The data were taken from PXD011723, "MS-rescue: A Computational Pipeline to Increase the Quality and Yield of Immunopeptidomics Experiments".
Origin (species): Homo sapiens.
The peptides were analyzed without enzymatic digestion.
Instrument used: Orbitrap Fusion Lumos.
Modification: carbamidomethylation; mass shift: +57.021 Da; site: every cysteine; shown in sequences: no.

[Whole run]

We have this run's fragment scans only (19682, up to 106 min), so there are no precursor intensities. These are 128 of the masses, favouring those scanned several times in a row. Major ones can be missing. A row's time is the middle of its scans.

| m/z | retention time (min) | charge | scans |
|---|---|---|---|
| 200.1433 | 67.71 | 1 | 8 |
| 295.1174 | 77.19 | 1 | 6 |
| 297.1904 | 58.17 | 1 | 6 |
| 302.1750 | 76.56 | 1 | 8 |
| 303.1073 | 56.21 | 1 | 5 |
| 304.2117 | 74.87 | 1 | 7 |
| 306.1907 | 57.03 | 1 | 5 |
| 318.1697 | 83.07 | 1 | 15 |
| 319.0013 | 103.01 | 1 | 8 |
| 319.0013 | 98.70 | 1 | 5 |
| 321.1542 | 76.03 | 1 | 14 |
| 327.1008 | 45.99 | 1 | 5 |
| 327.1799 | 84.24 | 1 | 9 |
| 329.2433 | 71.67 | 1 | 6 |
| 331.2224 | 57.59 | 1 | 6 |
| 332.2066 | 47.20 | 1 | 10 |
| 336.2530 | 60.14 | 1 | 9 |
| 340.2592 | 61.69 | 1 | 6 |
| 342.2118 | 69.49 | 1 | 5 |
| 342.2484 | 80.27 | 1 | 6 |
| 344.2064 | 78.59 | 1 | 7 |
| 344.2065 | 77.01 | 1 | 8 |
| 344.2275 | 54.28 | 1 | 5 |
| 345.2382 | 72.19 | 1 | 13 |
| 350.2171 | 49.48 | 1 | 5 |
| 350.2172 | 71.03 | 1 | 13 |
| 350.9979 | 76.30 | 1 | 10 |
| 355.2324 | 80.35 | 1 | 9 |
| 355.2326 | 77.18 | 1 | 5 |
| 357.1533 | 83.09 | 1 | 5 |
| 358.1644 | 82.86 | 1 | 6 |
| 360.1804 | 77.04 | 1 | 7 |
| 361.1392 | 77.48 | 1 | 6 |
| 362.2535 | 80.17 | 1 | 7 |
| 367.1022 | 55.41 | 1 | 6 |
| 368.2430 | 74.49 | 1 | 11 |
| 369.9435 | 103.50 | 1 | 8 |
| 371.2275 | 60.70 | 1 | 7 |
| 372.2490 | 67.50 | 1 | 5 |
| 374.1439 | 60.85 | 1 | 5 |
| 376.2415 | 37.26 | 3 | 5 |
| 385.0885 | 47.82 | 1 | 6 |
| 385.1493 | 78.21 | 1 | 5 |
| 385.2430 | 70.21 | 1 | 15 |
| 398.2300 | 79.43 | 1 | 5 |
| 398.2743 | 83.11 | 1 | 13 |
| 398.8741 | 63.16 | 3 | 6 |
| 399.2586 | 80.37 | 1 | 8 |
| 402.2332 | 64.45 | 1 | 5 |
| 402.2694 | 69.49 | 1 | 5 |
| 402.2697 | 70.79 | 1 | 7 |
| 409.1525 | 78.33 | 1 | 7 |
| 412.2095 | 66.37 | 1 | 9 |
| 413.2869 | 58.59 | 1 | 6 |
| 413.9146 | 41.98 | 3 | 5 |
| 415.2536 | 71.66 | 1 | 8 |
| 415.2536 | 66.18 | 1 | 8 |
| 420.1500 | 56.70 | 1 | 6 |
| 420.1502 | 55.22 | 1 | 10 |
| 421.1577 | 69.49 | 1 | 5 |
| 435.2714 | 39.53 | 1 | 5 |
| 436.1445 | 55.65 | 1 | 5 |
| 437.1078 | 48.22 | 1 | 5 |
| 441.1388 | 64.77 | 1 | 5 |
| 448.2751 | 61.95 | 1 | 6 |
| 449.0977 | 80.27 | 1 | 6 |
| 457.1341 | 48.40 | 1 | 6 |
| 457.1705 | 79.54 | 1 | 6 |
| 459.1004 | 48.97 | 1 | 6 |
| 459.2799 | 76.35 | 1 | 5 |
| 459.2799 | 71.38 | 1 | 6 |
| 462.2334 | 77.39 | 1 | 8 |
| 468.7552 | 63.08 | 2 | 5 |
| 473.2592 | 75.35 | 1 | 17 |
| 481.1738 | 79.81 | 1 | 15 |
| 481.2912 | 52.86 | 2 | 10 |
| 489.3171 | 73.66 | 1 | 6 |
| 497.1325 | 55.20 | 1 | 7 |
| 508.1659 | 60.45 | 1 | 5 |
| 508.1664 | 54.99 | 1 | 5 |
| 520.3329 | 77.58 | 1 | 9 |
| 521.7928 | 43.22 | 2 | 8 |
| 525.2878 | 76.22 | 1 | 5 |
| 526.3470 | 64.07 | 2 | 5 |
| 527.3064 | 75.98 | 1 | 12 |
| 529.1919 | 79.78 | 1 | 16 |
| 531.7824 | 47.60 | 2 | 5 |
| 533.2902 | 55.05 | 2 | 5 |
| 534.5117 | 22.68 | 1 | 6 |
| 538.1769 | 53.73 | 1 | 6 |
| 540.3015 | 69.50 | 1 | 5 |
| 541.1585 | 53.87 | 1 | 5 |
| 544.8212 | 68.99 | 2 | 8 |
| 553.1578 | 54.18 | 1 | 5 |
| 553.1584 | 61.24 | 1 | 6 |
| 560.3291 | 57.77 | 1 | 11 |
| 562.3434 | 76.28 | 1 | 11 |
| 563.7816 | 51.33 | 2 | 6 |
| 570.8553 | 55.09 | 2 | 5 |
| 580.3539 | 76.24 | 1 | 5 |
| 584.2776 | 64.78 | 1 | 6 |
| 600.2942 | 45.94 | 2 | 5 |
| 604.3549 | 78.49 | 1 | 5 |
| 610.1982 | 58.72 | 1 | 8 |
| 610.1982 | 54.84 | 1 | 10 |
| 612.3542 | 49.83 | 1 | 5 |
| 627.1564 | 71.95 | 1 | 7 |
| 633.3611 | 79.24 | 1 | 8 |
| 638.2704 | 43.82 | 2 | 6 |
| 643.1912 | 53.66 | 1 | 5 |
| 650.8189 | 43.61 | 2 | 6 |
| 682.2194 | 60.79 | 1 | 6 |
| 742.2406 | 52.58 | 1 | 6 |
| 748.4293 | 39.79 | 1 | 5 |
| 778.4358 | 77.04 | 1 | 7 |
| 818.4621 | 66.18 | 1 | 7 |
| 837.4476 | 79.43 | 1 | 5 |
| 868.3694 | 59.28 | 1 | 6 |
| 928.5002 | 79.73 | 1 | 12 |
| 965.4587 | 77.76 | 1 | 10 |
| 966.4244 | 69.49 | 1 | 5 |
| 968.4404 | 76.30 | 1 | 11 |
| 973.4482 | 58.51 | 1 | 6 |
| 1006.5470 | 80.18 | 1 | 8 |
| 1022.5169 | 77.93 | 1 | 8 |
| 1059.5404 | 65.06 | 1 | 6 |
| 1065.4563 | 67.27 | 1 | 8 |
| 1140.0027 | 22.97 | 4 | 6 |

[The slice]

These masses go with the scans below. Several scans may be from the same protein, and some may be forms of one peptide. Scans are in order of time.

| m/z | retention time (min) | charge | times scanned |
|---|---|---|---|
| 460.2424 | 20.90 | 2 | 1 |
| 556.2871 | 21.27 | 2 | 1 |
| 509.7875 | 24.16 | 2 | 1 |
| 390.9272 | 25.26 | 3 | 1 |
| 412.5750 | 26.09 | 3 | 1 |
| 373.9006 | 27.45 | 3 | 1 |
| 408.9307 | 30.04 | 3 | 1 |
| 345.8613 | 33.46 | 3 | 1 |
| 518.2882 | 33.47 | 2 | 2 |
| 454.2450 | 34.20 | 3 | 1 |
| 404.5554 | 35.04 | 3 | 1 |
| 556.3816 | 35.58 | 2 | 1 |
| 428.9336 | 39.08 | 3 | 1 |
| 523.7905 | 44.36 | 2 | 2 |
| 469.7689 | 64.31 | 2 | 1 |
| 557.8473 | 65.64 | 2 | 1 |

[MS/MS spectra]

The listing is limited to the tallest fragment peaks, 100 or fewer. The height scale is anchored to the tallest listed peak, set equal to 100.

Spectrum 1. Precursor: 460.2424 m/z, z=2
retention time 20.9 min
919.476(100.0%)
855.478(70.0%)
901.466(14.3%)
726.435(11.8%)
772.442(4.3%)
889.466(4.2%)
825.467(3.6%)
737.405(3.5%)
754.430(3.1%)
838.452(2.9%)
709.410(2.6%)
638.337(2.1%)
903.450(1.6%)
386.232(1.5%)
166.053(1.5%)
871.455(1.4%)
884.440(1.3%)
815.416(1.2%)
Identified fragments:
166.053: y1
638.337: b6-NH3
726.435: a7
737.405: b7-NH3
754.430: b7
815.416: y7-NH3
919.476: precursor
Best match: SPRRGTVM[Oxidation]
Reliability: tentative, 60%
Not ruled out: something unlisted (tentative, 40%)
Source protein: Tubulin-folding cofactor B (TBCB, Q99426), if the peptide is right

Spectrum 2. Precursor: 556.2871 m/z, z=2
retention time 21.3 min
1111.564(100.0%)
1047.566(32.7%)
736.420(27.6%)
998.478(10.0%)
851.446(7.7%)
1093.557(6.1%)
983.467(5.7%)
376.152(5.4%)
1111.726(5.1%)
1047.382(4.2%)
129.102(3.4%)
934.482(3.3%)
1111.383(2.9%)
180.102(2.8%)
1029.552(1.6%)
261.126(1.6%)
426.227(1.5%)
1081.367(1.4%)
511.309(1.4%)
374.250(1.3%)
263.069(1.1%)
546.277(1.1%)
Identified fragments:
129.102: y1-H2O
261.126: b2
374.250: y3
376.152: b3
426.227: y7 2+
511.309: y4
736.420: y6
851.446: y7
934.482: y8-CH4SO
998.478: y8
1111.564: precursor
Best match: IM[Oxidation]DPQHRAK
Reliability: firm, 99%
Source protein: SAM and SH3 domain-containing protein 3 (SASH3, O75995)

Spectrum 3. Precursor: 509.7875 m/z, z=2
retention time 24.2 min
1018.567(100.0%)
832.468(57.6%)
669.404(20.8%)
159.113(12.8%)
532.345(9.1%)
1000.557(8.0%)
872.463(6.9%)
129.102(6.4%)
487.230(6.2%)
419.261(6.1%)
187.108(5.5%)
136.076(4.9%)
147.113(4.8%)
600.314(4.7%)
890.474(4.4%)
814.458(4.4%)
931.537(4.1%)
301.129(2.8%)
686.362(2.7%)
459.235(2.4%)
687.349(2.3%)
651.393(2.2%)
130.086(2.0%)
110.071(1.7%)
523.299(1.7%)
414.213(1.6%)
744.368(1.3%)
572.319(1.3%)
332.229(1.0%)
Identified fragments:
110.071: H immonium
129.102: y1-H2O
130.086: y1-NH3
136.076: Y immonium
147.113: y1
159.113: a2
187.108: b2
301.129: int. YH
332.229: y3
414.213: int. YHI
419.261: y4
459.235: a4
487.230: b4
532.345: y5
572.319: a5
600.314: b5
651.393: y6-H2O
669.404: y6
687.349: b6
744.368: b7
814.458: y7-H2O
832.468: y7
872.463: b8
931.537: y8
1018.567: precursor
Best match: SVYHISGKK
Reliability: firm, 99%
Source protein: Structural maintenance of chromosomes protein 4 (SMC4, Q9NTJ3)

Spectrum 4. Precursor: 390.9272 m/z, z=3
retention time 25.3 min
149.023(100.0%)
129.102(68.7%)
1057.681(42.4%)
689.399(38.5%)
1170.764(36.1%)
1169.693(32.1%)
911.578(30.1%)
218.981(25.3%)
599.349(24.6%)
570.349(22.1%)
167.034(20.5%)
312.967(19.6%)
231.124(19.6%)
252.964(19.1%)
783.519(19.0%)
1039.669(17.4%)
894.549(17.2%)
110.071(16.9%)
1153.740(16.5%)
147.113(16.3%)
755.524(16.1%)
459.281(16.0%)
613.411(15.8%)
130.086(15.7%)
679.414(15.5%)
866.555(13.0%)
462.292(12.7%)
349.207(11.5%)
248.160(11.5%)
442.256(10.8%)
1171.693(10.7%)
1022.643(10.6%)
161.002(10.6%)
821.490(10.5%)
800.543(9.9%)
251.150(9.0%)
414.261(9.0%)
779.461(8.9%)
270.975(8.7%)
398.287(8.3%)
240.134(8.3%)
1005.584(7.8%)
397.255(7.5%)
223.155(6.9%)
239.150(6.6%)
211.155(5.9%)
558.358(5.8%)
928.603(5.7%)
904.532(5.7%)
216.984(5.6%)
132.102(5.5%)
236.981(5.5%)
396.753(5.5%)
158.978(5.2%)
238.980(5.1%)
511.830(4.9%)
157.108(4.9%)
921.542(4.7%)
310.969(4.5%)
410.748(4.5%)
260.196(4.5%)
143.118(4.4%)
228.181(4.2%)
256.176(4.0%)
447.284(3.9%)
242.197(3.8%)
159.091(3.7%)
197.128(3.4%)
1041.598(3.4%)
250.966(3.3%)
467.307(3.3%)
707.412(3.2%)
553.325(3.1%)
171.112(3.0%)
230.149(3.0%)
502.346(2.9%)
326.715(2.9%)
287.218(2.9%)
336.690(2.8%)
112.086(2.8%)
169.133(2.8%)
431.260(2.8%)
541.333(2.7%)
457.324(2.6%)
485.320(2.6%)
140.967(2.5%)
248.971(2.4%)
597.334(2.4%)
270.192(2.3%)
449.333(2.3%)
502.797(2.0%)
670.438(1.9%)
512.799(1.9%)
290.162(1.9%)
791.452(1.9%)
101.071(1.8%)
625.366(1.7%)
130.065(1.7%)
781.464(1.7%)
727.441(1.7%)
Identified fragments:
101.071: Q immonium
112.086: R-NH3 immonium
132.102: y1
242.197: a2
260.196: y2
270.192: b2
326.715: b6-H2O 2+
398.287: b3
447.284: b8-H2O 2+
457.324: a4
467.307: b4-H2O
485.320: b4
511.830: b9-NH3 2+
541.333: y5-NH3
558.358: y5
613.411: b5
670.438: b6
755.524: a7
783.519: b7
894.549: b8-NH3
911.578: b8
1022.643: b9-NH3
1039.669: b9
1170.764: precursor
Best match: RIKSKGLQKL
Reliability: firm, 99%
Source protein: DNA/RNA-binding protein KIN17 (KIN, O60870)

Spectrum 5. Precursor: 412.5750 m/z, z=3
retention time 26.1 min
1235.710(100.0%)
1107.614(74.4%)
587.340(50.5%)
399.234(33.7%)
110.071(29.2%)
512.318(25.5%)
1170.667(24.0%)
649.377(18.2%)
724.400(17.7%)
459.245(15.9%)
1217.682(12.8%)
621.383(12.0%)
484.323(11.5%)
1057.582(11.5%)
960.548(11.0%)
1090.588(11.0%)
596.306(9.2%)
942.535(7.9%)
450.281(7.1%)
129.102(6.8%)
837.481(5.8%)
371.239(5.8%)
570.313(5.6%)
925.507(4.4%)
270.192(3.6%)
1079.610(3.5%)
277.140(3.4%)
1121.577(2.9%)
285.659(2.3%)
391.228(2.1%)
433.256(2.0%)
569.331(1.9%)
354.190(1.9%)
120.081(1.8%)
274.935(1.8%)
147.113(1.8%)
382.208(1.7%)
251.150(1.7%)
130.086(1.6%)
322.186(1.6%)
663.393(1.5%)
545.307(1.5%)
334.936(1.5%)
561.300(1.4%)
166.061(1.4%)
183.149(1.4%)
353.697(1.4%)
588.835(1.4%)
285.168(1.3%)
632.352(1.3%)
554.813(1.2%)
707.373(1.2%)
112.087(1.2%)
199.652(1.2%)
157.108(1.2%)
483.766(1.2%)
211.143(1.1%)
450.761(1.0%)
Identified fragments:
110.071: H immonium
112.087: R-NH3 immonium
120.081: F immonium
129.102: y1-H2O
130.086: y1-NH3
147.113: y1
251.150: int. IH
270.192: b2
285.659: y4-NH3 2+
354.190: y5-NH3 2+
371.239: a3
382.208: b3-NH3
399.234: b3
433.256: y3-NH3
450.281: y3
483.766: y7 2+
484.323: a4
512.318: b4
545.307: b8 2+
569.331: y4-H2O
570.313: y4-NH3
587.340: y4
621.383: a5
632.352: b5-NH3
649.377: b5
707.373: y5-NH3
724.400: y5
837.481: y6
925.507: b7-NH3
942.535: b7
1079.610: y8
1235.710: precursor
Best match: RLEIHHRFK
Reliability: firm, 99%
Source protein: DNA replication licensing factor MCM2 (MCM2, P49736)

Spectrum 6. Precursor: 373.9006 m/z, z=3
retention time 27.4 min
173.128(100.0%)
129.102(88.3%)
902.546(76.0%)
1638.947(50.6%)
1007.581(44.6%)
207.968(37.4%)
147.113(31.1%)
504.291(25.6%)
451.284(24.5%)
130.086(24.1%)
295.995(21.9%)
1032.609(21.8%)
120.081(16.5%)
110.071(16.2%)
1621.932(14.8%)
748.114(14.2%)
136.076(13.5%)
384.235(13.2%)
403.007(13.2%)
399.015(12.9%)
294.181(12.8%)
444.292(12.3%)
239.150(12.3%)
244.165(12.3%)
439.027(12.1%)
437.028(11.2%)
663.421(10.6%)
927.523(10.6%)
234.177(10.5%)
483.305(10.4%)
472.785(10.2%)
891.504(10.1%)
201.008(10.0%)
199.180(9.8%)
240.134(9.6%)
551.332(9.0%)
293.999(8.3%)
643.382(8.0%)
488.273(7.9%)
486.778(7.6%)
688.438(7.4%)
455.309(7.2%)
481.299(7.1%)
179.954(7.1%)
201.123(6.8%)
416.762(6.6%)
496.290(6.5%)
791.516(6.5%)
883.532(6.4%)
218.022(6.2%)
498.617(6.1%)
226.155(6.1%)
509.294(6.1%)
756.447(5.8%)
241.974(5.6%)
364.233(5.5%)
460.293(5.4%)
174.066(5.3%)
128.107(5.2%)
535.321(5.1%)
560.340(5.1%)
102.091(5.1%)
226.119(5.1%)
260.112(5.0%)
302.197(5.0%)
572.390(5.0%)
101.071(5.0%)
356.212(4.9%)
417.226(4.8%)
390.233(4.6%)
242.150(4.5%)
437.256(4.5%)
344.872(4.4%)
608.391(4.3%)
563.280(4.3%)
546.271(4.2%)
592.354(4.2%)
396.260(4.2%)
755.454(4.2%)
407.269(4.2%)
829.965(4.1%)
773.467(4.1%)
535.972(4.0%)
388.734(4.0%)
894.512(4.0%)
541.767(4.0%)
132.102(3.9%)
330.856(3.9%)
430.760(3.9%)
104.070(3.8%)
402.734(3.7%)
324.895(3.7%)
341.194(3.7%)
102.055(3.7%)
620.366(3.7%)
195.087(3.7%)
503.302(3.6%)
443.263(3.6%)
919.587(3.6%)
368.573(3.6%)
Identified fragments:
101.071: Q immonium
120.081: F immonium
129.102: y1-H2O
130.086: y1-NH3
147.113: y1
173.128: a2
201.123: b2
294.181: y2
390.233: y3-NH3
396.260: y6 2+
407.269: y3
460.293: y7 2+
535.321: y4
663.421: y5
791.516: y6
902.546: y7-NH3
919.587: y7
Best match: SIQKKQLFK
Reliability: firm, 99%
Source protein: Zinc finger and BTB domain-containing protein 1 (ZBTB1, Q9Y2K1)

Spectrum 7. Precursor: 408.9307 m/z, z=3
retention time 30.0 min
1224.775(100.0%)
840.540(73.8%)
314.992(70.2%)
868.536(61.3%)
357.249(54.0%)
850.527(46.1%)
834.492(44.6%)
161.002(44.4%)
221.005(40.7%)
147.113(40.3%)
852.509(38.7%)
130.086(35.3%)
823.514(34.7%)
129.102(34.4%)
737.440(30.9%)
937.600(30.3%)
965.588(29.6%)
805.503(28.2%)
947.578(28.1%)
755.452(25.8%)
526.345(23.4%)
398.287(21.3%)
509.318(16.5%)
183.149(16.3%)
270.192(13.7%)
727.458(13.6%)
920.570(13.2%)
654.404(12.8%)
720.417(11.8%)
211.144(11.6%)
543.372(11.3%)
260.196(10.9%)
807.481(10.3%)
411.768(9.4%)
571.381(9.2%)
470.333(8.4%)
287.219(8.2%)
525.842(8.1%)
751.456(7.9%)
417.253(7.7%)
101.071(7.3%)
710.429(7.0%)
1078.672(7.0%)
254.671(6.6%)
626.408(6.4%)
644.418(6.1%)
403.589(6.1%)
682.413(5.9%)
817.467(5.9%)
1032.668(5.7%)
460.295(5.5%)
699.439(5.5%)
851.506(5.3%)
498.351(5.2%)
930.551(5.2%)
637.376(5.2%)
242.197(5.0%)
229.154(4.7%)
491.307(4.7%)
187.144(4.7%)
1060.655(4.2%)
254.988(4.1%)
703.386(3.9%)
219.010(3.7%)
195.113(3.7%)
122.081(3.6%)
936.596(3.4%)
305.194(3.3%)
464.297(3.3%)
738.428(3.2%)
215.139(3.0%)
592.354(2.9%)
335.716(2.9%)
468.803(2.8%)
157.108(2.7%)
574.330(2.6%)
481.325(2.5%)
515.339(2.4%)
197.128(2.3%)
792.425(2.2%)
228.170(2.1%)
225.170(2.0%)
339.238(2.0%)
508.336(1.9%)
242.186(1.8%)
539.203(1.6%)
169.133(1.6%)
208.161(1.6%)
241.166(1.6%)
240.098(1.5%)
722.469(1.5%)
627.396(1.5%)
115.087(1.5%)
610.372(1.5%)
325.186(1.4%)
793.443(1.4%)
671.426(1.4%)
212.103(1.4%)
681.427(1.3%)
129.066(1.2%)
Identified fragments:
101.071: Q immonium
129.102: y1-H2O
130.086: y1-NH3
147.113: y1
183.149: int. IP-CO
187.144: int. TI-CO
197.128: int. TI-H2O
211.144: int. IP
215.139: int. TI
242.186: y2-H2O
242.197: a2
254.671: b4-H2O 2+
260.196: y2
270.192: b2
339.238: y3-H2O
357.249: y3
398.287: b3
470.333: y4
498.351: a4
508.336: b4-H2O
509.318: b4-NH3
525.842: y9-H2O 2+
526.345: b4
571.381: y5
626.408: a5
637.376: b5-NH3
654.404: b5
681.427: y6-H2O
682.413: y6-NH3
699.439: y6
727.458: a6
737.440: b6-H2O
738.428: b6-NH3
755.452: b6
840.540: a7
850.527: b7-H2O
851.506: b7-NH3
868.536: b7
947.578: b8-H2O
965.588: b8
1060.655: b9-H2O
1078.672: b9
1224.775: precursor
Best match: RLKQQTIPLK
Reliability: firm, 99%
Source protein: HAUS augmin-like complex subunit 1 (HAUS1, Q96CS2)

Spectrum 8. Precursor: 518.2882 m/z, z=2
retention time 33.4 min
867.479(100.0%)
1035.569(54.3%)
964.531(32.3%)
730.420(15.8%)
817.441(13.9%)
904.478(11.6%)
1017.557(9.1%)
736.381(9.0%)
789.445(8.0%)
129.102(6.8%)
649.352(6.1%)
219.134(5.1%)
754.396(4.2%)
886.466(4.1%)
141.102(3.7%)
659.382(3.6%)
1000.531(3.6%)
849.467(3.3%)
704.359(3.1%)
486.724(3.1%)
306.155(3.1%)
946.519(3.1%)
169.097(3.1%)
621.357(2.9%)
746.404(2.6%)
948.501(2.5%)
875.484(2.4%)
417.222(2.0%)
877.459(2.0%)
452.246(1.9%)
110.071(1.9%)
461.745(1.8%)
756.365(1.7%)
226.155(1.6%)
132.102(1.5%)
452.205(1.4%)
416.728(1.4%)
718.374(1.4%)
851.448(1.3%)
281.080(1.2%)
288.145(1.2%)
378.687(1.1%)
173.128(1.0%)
Identified fragments:
110.071: H immonium
132.102: y1
141.102: a2
169.097: b2
219.134: y2
288.145: b3-H2O
306.155: b3
659.382: y6
704.359: b7
730.420: y7
789.445: a8
817.441: b8
849.467: y8-H2O
867.479: y8
886.466: b9-H2O
904.478: b9
946.519: y9-H2O
964.531: y9
1035.569: precursor
Best match: APHARNGLSL
Reliability: firm, 99%
Source protein: DNA-binding protein Ikaros (IKZF1, Q13422)

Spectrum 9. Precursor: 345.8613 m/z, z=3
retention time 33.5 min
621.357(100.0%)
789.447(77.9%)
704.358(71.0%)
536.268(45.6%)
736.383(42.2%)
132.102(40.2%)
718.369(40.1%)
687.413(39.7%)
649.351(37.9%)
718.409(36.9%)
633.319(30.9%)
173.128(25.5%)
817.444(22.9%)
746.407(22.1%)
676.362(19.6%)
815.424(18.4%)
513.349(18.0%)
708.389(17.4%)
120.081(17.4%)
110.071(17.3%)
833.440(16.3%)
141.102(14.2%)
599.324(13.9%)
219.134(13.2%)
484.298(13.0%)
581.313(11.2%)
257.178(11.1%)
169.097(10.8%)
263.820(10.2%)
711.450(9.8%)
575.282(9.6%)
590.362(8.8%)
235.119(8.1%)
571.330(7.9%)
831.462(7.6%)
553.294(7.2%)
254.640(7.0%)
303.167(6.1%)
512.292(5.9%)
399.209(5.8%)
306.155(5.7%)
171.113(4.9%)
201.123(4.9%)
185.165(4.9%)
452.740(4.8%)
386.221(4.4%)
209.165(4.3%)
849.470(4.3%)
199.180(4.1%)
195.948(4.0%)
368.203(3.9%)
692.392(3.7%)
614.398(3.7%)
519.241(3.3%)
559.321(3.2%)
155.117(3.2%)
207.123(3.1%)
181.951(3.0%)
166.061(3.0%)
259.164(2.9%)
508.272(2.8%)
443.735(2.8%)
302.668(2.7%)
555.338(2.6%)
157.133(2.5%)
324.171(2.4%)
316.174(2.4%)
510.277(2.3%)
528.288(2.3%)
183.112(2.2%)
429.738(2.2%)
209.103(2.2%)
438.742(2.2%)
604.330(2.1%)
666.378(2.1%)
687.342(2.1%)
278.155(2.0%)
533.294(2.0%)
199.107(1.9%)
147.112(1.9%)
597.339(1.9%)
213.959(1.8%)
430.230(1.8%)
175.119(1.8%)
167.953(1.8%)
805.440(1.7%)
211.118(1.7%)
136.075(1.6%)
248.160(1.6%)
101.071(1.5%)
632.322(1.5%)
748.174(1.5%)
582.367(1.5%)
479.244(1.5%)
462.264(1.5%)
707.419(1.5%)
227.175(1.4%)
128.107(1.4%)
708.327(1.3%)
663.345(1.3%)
Same neutral mass as scan 8, at another charge and at about the same time. Shared peaks include scan 8's b2, b3, b7, b8, y1 and y2.
Identified fragments:
110.071: H immonium
132.102: y1
141.102: a2
169.097: b2
201.123: y2-H2O
219.134: y2
306.155: b3
324.171: b6 2+
443.735: b9-H2O 2+
452.740: b9 2+
533.294: b5
676.362: a7
704.358: b7
789.447: a8
817.444: b8
849.470: y8-H2O
Best match: APHARNGLSL
Reliability: firm, 99%
Source protein: DNA-binding protein Ikaros (IKZF1, Q13422)

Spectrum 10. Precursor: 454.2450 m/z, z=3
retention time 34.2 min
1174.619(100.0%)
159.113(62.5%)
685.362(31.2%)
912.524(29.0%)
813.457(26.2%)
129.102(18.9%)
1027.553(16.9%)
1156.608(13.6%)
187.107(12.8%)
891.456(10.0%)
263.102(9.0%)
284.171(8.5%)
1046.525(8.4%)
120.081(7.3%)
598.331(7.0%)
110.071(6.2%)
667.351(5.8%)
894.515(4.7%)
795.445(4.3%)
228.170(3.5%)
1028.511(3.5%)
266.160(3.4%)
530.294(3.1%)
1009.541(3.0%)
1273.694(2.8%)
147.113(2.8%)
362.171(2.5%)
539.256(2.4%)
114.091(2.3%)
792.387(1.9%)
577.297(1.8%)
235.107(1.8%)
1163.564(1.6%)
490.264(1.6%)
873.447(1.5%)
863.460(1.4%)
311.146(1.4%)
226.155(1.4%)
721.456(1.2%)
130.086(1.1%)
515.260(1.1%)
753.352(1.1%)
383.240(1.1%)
Identified fragments:
110.071: H immonium
120.081: F immonium
129.102: y1-H2O
130.086: y1-NH3
147.113: y1
159.113: a2
187.107: b2
228.170: int. VK
235.107: int. FD-CO
263.102: int. FD
266.160: y2-H2O
284.171: y2
362.171: int. VFD
383.240: y3
490.264: int. FDVK
598.331: y6
667.351: y7-H2O
685.362: y7
795.445: y8-H2O
813.457: y8
894.515: y9-H2O
912.524: y9
1009.541: y10-H2O
1027.553: y10
1156.608: y11-H2O
1174.619: y11
1273.694: y12
Best match: SVFDVKSGSAVHK
Reliability: firm, 99%
Source protein: U3 small nucleolar RNA-associated protein 4 homolog (UTP4, Q969X6)

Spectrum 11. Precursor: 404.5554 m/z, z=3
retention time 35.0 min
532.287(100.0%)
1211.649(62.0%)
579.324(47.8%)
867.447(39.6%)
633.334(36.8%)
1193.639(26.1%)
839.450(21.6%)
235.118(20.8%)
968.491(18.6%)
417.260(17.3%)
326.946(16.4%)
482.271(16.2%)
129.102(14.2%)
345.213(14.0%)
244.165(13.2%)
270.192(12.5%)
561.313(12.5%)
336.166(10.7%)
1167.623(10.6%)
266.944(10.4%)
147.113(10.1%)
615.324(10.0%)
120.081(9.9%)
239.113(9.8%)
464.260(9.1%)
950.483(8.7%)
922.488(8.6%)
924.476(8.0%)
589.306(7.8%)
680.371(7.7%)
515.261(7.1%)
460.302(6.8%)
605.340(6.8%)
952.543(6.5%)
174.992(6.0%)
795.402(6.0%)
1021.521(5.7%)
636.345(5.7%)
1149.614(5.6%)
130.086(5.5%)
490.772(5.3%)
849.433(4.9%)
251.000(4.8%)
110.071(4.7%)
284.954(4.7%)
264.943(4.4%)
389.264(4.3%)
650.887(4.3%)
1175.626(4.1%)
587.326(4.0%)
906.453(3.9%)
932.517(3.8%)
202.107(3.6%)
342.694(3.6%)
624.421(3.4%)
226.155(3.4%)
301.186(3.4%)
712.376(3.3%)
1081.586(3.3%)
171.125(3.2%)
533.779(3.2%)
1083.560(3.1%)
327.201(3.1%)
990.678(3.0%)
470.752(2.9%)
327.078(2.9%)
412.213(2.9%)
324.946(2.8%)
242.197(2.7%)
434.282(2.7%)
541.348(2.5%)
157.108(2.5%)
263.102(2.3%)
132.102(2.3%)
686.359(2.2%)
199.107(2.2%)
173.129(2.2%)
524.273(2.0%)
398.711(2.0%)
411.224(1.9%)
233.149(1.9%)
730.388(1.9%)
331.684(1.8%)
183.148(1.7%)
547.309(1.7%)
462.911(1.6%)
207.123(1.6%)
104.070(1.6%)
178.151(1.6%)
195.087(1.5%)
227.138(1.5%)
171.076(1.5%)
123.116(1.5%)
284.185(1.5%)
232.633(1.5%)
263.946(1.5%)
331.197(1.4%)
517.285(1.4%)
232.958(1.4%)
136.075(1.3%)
Identified fragments:
110.071: H immonium
120.081: F immonium
129.102: y1-H2O
130.086: y1-NH3
147.113: y1
199.107: int. TP
207.123: int. PH-CO
226.155: y2-H2O
227.138: y2-NH3
232.633: y4-H2O 2+
235.118: int. PH
239.113: int. HT
242.197: a2
244.165: y2
263.102: int. FD
270.192: b2
327.201: y3-H2O
331.684: y6-H2O 2+
336.166: int. TPH
345.213: y3
389.264: a3
417.260: b3
464.260: y4-H2O
482.271: y4
515.261: b4-NH3
524.273: b9-H2O 2+
532.287: b4
561.313: y5-H2O
579.324: y5
605.340: a5
615.324: b5-H2O
633.334: b5
680.371: y6
712.376: b6-H2O
730.388: b6
795.402: y7
839.450: a7
849.433: b7-H2O
867.447: b7
950.483: b8-H2O
968.491: b8
1211.649: precursor
Best match: RLFDTPHTPK
Reliability: firm, 99%
Source protein: Wee1-like protein kinase (WEE1, P30291)

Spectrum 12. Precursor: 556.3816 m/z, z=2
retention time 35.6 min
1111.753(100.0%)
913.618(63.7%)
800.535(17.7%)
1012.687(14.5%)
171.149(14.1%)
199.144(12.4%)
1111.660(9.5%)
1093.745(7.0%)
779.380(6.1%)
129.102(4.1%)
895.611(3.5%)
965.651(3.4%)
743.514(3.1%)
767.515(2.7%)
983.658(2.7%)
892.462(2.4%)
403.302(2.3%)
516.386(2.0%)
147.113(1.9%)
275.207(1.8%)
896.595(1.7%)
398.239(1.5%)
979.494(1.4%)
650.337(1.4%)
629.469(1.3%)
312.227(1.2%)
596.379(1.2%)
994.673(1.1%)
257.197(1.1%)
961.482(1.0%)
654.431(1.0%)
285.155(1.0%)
Identified fragments:
129.102: y1-H2O
147.113: y1
171.149: a2
199.144: b2
257.197: y2-H2O
275.207: y2
285.155: int. LGN
312.227: b3
398.239: int. LGNI
403.302: y3
516.386: y4
596.379: b6
629.469: y5
743.514: y6
800.535: y7
896.595: y8-NH3
913.618: y8
965.651: b9
1012.687: y9
1111.753: precursor
Best match: VVLGNIIKKK
Reliability: firm, 99%
Source protein: Voltage-gated potassium channel subunit beta-2 (KCNAB2, Q13303)

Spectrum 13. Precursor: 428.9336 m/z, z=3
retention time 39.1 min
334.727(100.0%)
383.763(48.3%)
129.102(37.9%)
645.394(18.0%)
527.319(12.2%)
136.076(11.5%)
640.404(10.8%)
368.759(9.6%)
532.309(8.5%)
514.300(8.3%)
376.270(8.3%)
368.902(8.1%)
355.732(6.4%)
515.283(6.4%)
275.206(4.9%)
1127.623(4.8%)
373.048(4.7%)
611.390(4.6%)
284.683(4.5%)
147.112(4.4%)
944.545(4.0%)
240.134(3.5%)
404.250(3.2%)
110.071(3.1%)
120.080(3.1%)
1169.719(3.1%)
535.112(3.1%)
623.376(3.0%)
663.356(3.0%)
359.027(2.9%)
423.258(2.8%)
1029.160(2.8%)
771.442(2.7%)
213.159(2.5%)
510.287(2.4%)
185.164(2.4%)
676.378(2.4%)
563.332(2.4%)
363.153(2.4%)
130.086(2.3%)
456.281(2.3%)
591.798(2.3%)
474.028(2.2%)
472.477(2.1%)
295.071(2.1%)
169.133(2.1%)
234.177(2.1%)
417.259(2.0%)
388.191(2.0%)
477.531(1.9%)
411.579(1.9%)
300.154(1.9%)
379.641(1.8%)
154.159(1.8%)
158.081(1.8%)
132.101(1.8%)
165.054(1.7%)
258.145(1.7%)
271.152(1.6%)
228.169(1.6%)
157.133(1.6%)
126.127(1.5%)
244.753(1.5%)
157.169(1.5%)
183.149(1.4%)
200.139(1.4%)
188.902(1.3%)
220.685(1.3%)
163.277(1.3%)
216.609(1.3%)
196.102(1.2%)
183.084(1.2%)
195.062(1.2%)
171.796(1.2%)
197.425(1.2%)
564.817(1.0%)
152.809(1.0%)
Identified fragments:
129.102: y1-H2O
130.086: y1-NH3
147.112: y1
228.169: b2
258.145: y4-NH3 2+
275.206: y2
300.154: int. LDA
404.250: y3
423.258: precursor-NH3 3+
456.281: b4
510.287: b5-NH3
514.300: y4-H2O
515.283: y4-NH3
527.319: b5
532.309: y4
623.376: b6-NH3
640.404: b6
645.394: y5
944.545: y8
Best match: KVLDAIIQEKK
Reliability: firm, 99%
Source protein: Structural maintenance of chromosomes protein 4 (SMC4, Q9NTJ3)

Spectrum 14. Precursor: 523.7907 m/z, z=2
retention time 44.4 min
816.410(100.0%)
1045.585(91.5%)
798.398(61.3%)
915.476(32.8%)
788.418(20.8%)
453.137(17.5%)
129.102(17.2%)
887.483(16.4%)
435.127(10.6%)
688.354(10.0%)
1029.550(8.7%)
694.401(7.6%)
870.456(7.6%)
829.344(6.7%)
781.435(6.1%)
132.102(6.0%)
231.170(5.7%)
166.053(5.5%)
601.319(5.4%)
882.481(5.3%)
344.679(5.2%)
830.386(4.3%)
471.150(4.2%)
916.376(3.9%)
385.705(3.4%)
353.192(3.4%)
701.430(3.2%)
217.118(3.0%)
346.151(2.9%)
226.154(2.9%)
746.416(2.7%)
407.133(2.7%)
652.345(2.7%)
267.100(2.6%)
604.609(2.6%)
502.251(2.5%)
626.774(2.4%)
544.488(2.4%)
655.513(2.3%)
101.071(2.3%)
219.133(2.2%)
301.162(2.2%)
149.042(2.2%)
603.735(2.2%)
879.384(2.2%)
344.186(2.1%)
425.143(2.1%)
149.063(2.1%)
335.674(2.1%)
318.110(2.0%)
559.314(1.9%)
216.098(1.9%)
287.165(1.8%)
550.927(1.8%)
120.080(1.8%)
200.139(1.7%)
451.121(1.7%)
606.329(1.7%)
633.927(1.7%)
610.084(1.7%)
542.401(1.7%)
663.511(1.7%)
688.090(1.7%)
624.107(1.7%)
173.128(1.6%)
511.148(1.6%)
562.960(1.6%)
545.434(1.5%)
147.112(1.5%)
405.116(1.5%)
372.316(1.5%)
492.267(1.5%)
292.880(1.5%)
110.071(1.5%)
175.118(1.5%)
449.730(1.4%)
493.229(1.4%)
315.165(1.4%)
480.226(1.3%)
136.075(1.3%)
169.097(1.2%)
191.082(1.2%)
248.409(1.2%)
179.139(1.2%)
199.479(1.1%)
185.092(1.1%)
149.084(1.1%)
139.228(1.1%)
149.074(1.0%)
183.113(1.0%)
Identified fragments:
101.071: Q immonium
110.071: H immonium
132.102: y1
191.082: b2-H2O
216.098: int. SQ
231.170: y2
301.162: b5 2+
315.165: int. VSQ
335.674: b6-H2O 2+
344.679: b6 2+
346.151: b3
449.730: b8-NH3 2+
502.251: b4
601.319: b5
688.354: b6
701.430: y6
788.418: a7
798.398: b7-H2O
816.410: b7
887.483: a8
915.476: b8
Best match: [Gln->pyro-Glu]-QPHRVSQVL
Reliability: firm, 99%
Source protein: Rap guanine nucleotide exchange factor 6 (RAPGEF6, Q8TEU7)

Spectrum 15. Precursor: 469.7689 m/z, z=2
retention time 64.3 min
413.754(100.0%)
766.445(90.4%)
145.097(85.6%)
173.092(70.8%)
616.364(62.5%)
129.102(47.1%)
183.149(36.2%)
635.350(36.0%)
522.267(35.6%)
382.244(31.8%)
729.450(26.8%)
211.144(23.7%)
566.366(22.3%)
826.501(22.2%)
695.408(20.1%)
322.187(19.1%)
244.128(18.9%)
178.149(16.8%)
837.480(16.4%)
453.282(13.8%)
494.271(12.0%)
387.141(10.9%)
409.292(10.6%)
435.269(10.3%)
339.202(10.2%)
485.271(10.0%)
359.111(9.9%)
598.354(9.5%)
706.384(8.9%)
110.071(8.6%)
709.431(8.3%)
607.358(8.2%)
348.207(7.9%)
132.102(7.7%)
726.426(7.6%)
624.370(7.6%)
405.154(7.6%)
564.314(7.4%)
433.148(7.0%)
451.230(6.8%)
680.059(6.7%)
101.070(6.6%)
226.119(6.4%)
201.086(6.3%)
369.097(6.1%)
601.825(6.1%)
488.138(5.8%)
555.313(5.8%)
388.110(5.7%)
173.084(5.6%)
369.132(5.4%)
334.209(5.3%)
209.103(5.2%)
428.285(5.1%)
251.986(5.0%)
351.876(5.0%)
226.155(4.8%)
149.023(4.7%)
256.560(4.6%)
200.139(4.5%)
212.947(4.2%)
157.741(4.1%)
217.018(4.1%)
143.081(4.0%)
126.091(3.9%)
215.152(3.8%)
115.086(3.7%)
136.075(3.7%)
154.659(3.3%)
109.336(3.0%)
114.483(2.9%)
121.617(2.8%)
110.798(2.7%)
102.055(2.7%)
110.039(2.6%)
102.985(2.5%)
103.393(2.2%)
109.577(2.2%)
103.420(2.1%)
Identified fragments:
102.055: E immonium
110.071: H immonium
132.102: y1
145.097: a2
173.092: b2
226.119: b3-H2O
244.128: b3
322.187: int. LAH
339.202: y6-H2O 2+
348.207: y6 2+
382.244: y3
435.269: y4-H2O
451.230: int. ELAH
453.282: y4
566.366: y5
695.408: y6
766.445: y7
837.480: y8
Best match: TAAELAHIL
Reliability: firm, 99%
Source protein: MAGUK p55 subfamily member 2 (MPP2, Q14168)

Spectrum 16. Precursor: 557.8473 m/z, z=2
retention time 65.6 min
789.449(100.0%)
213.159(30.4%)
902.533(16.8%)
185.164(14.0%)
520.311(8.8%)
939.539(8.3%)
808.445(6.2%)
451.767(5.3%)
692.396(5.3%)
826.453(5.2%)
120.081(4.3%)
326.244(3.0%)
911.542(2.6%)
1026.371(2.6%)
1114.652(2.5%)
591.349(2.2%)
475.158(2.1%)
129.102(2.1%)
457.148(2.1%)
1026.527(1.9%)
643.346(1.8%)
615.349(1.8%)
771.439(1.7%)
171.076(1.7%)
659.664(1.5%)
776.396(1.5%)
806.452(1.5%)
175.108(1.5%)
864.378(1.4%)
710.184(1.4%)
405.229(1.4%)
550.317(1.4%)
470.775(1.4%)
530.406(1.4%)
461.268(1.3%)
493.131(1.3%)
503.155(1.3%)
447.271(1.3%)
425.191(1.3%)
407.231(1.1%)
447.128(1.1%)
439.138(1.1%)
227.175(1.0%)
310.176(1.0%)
Identified fragments:
129.102: y1-H2O
185.164: a2
213.159: b2
227.175: int. II
310.176: y2
326.244: b3
451.767: y8 2+
520.311: y4
591.349: y5
643.346: int. PTAPLY
692.396: y6
771.439: y7-H2O
789.449: y7
902.533: y8
Best match: VIIPTAPLYK
Reliability: firm, 99%
Source protein: Tumor susceptibility gene 101 protein (TSG101, Q99816)

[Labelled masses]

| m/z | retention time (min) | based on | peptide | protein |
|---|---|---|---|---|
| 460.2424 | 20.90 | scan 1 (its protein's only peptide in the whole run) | SPRRGTVM[Oxidation] (uncertain) | TBCB, if the peptide is right (rests on one peptide) |
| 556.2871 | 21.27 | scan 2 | IM[Oxidation]DPQHRAK | SASH3 |
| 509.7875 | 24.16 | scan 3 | SVYHISGKK | SMC4 |
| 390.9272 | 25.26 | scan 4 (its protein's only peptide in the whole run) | RIKSKGLQKL | KIN (rests on one peptide) |
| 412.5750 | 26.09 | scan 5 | RLEIHHRFK | MCM2 |
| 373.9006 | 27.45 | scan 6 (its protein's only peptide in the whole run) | SIQKKQLFK | ZBTB1 (rests on one peptide) |
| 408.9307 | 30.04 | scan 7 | RLKQQTIPLK | HAUS1 |
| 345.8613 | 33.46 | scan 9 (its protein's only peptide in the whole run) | APHARNGLSL | IKZF1 (rests on one peptide) |
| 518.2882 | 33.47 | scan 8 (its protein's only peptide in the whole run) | APHARNGLSL | IKZF1 (rests on one peptide) |
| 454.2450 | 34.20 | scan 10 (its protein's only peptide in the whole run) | SVFDVKSGSAVHK | UTP4 (rests on one peptide) |
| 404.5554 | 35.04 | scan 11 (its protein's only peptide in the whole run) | RLFDTPHTPK | WEE1 (rests on one peptide) |
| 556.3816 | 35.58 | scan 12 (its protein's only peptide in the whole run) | VVLGNIIKKK | KCNAB2 (rests on one peptide) |
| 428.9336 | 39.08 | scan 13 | KVLDAIIQEKK | SMC4 |
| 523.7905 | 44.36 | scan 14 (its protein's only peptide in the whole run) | [Gln->pyro-Glu]-QPHRVSQVL | RAPGEF6 (rests on one peptide) |
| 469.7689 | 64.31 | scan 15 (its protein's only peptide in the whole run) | TAAELAHIL | MPP2 (rests on one peptide) |
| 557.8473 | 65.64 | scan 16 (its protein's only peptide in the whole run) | VIIPTAPLYK | TSG101 (rests on one peptide) |

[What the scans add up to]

- Scans 3 and 13: 2 peptides of Structural maintenance of chromosomes protein 4 (SMC4, Q9NTJ3). These scans cover residues 195-203 and 598-608 of its 1288 residues.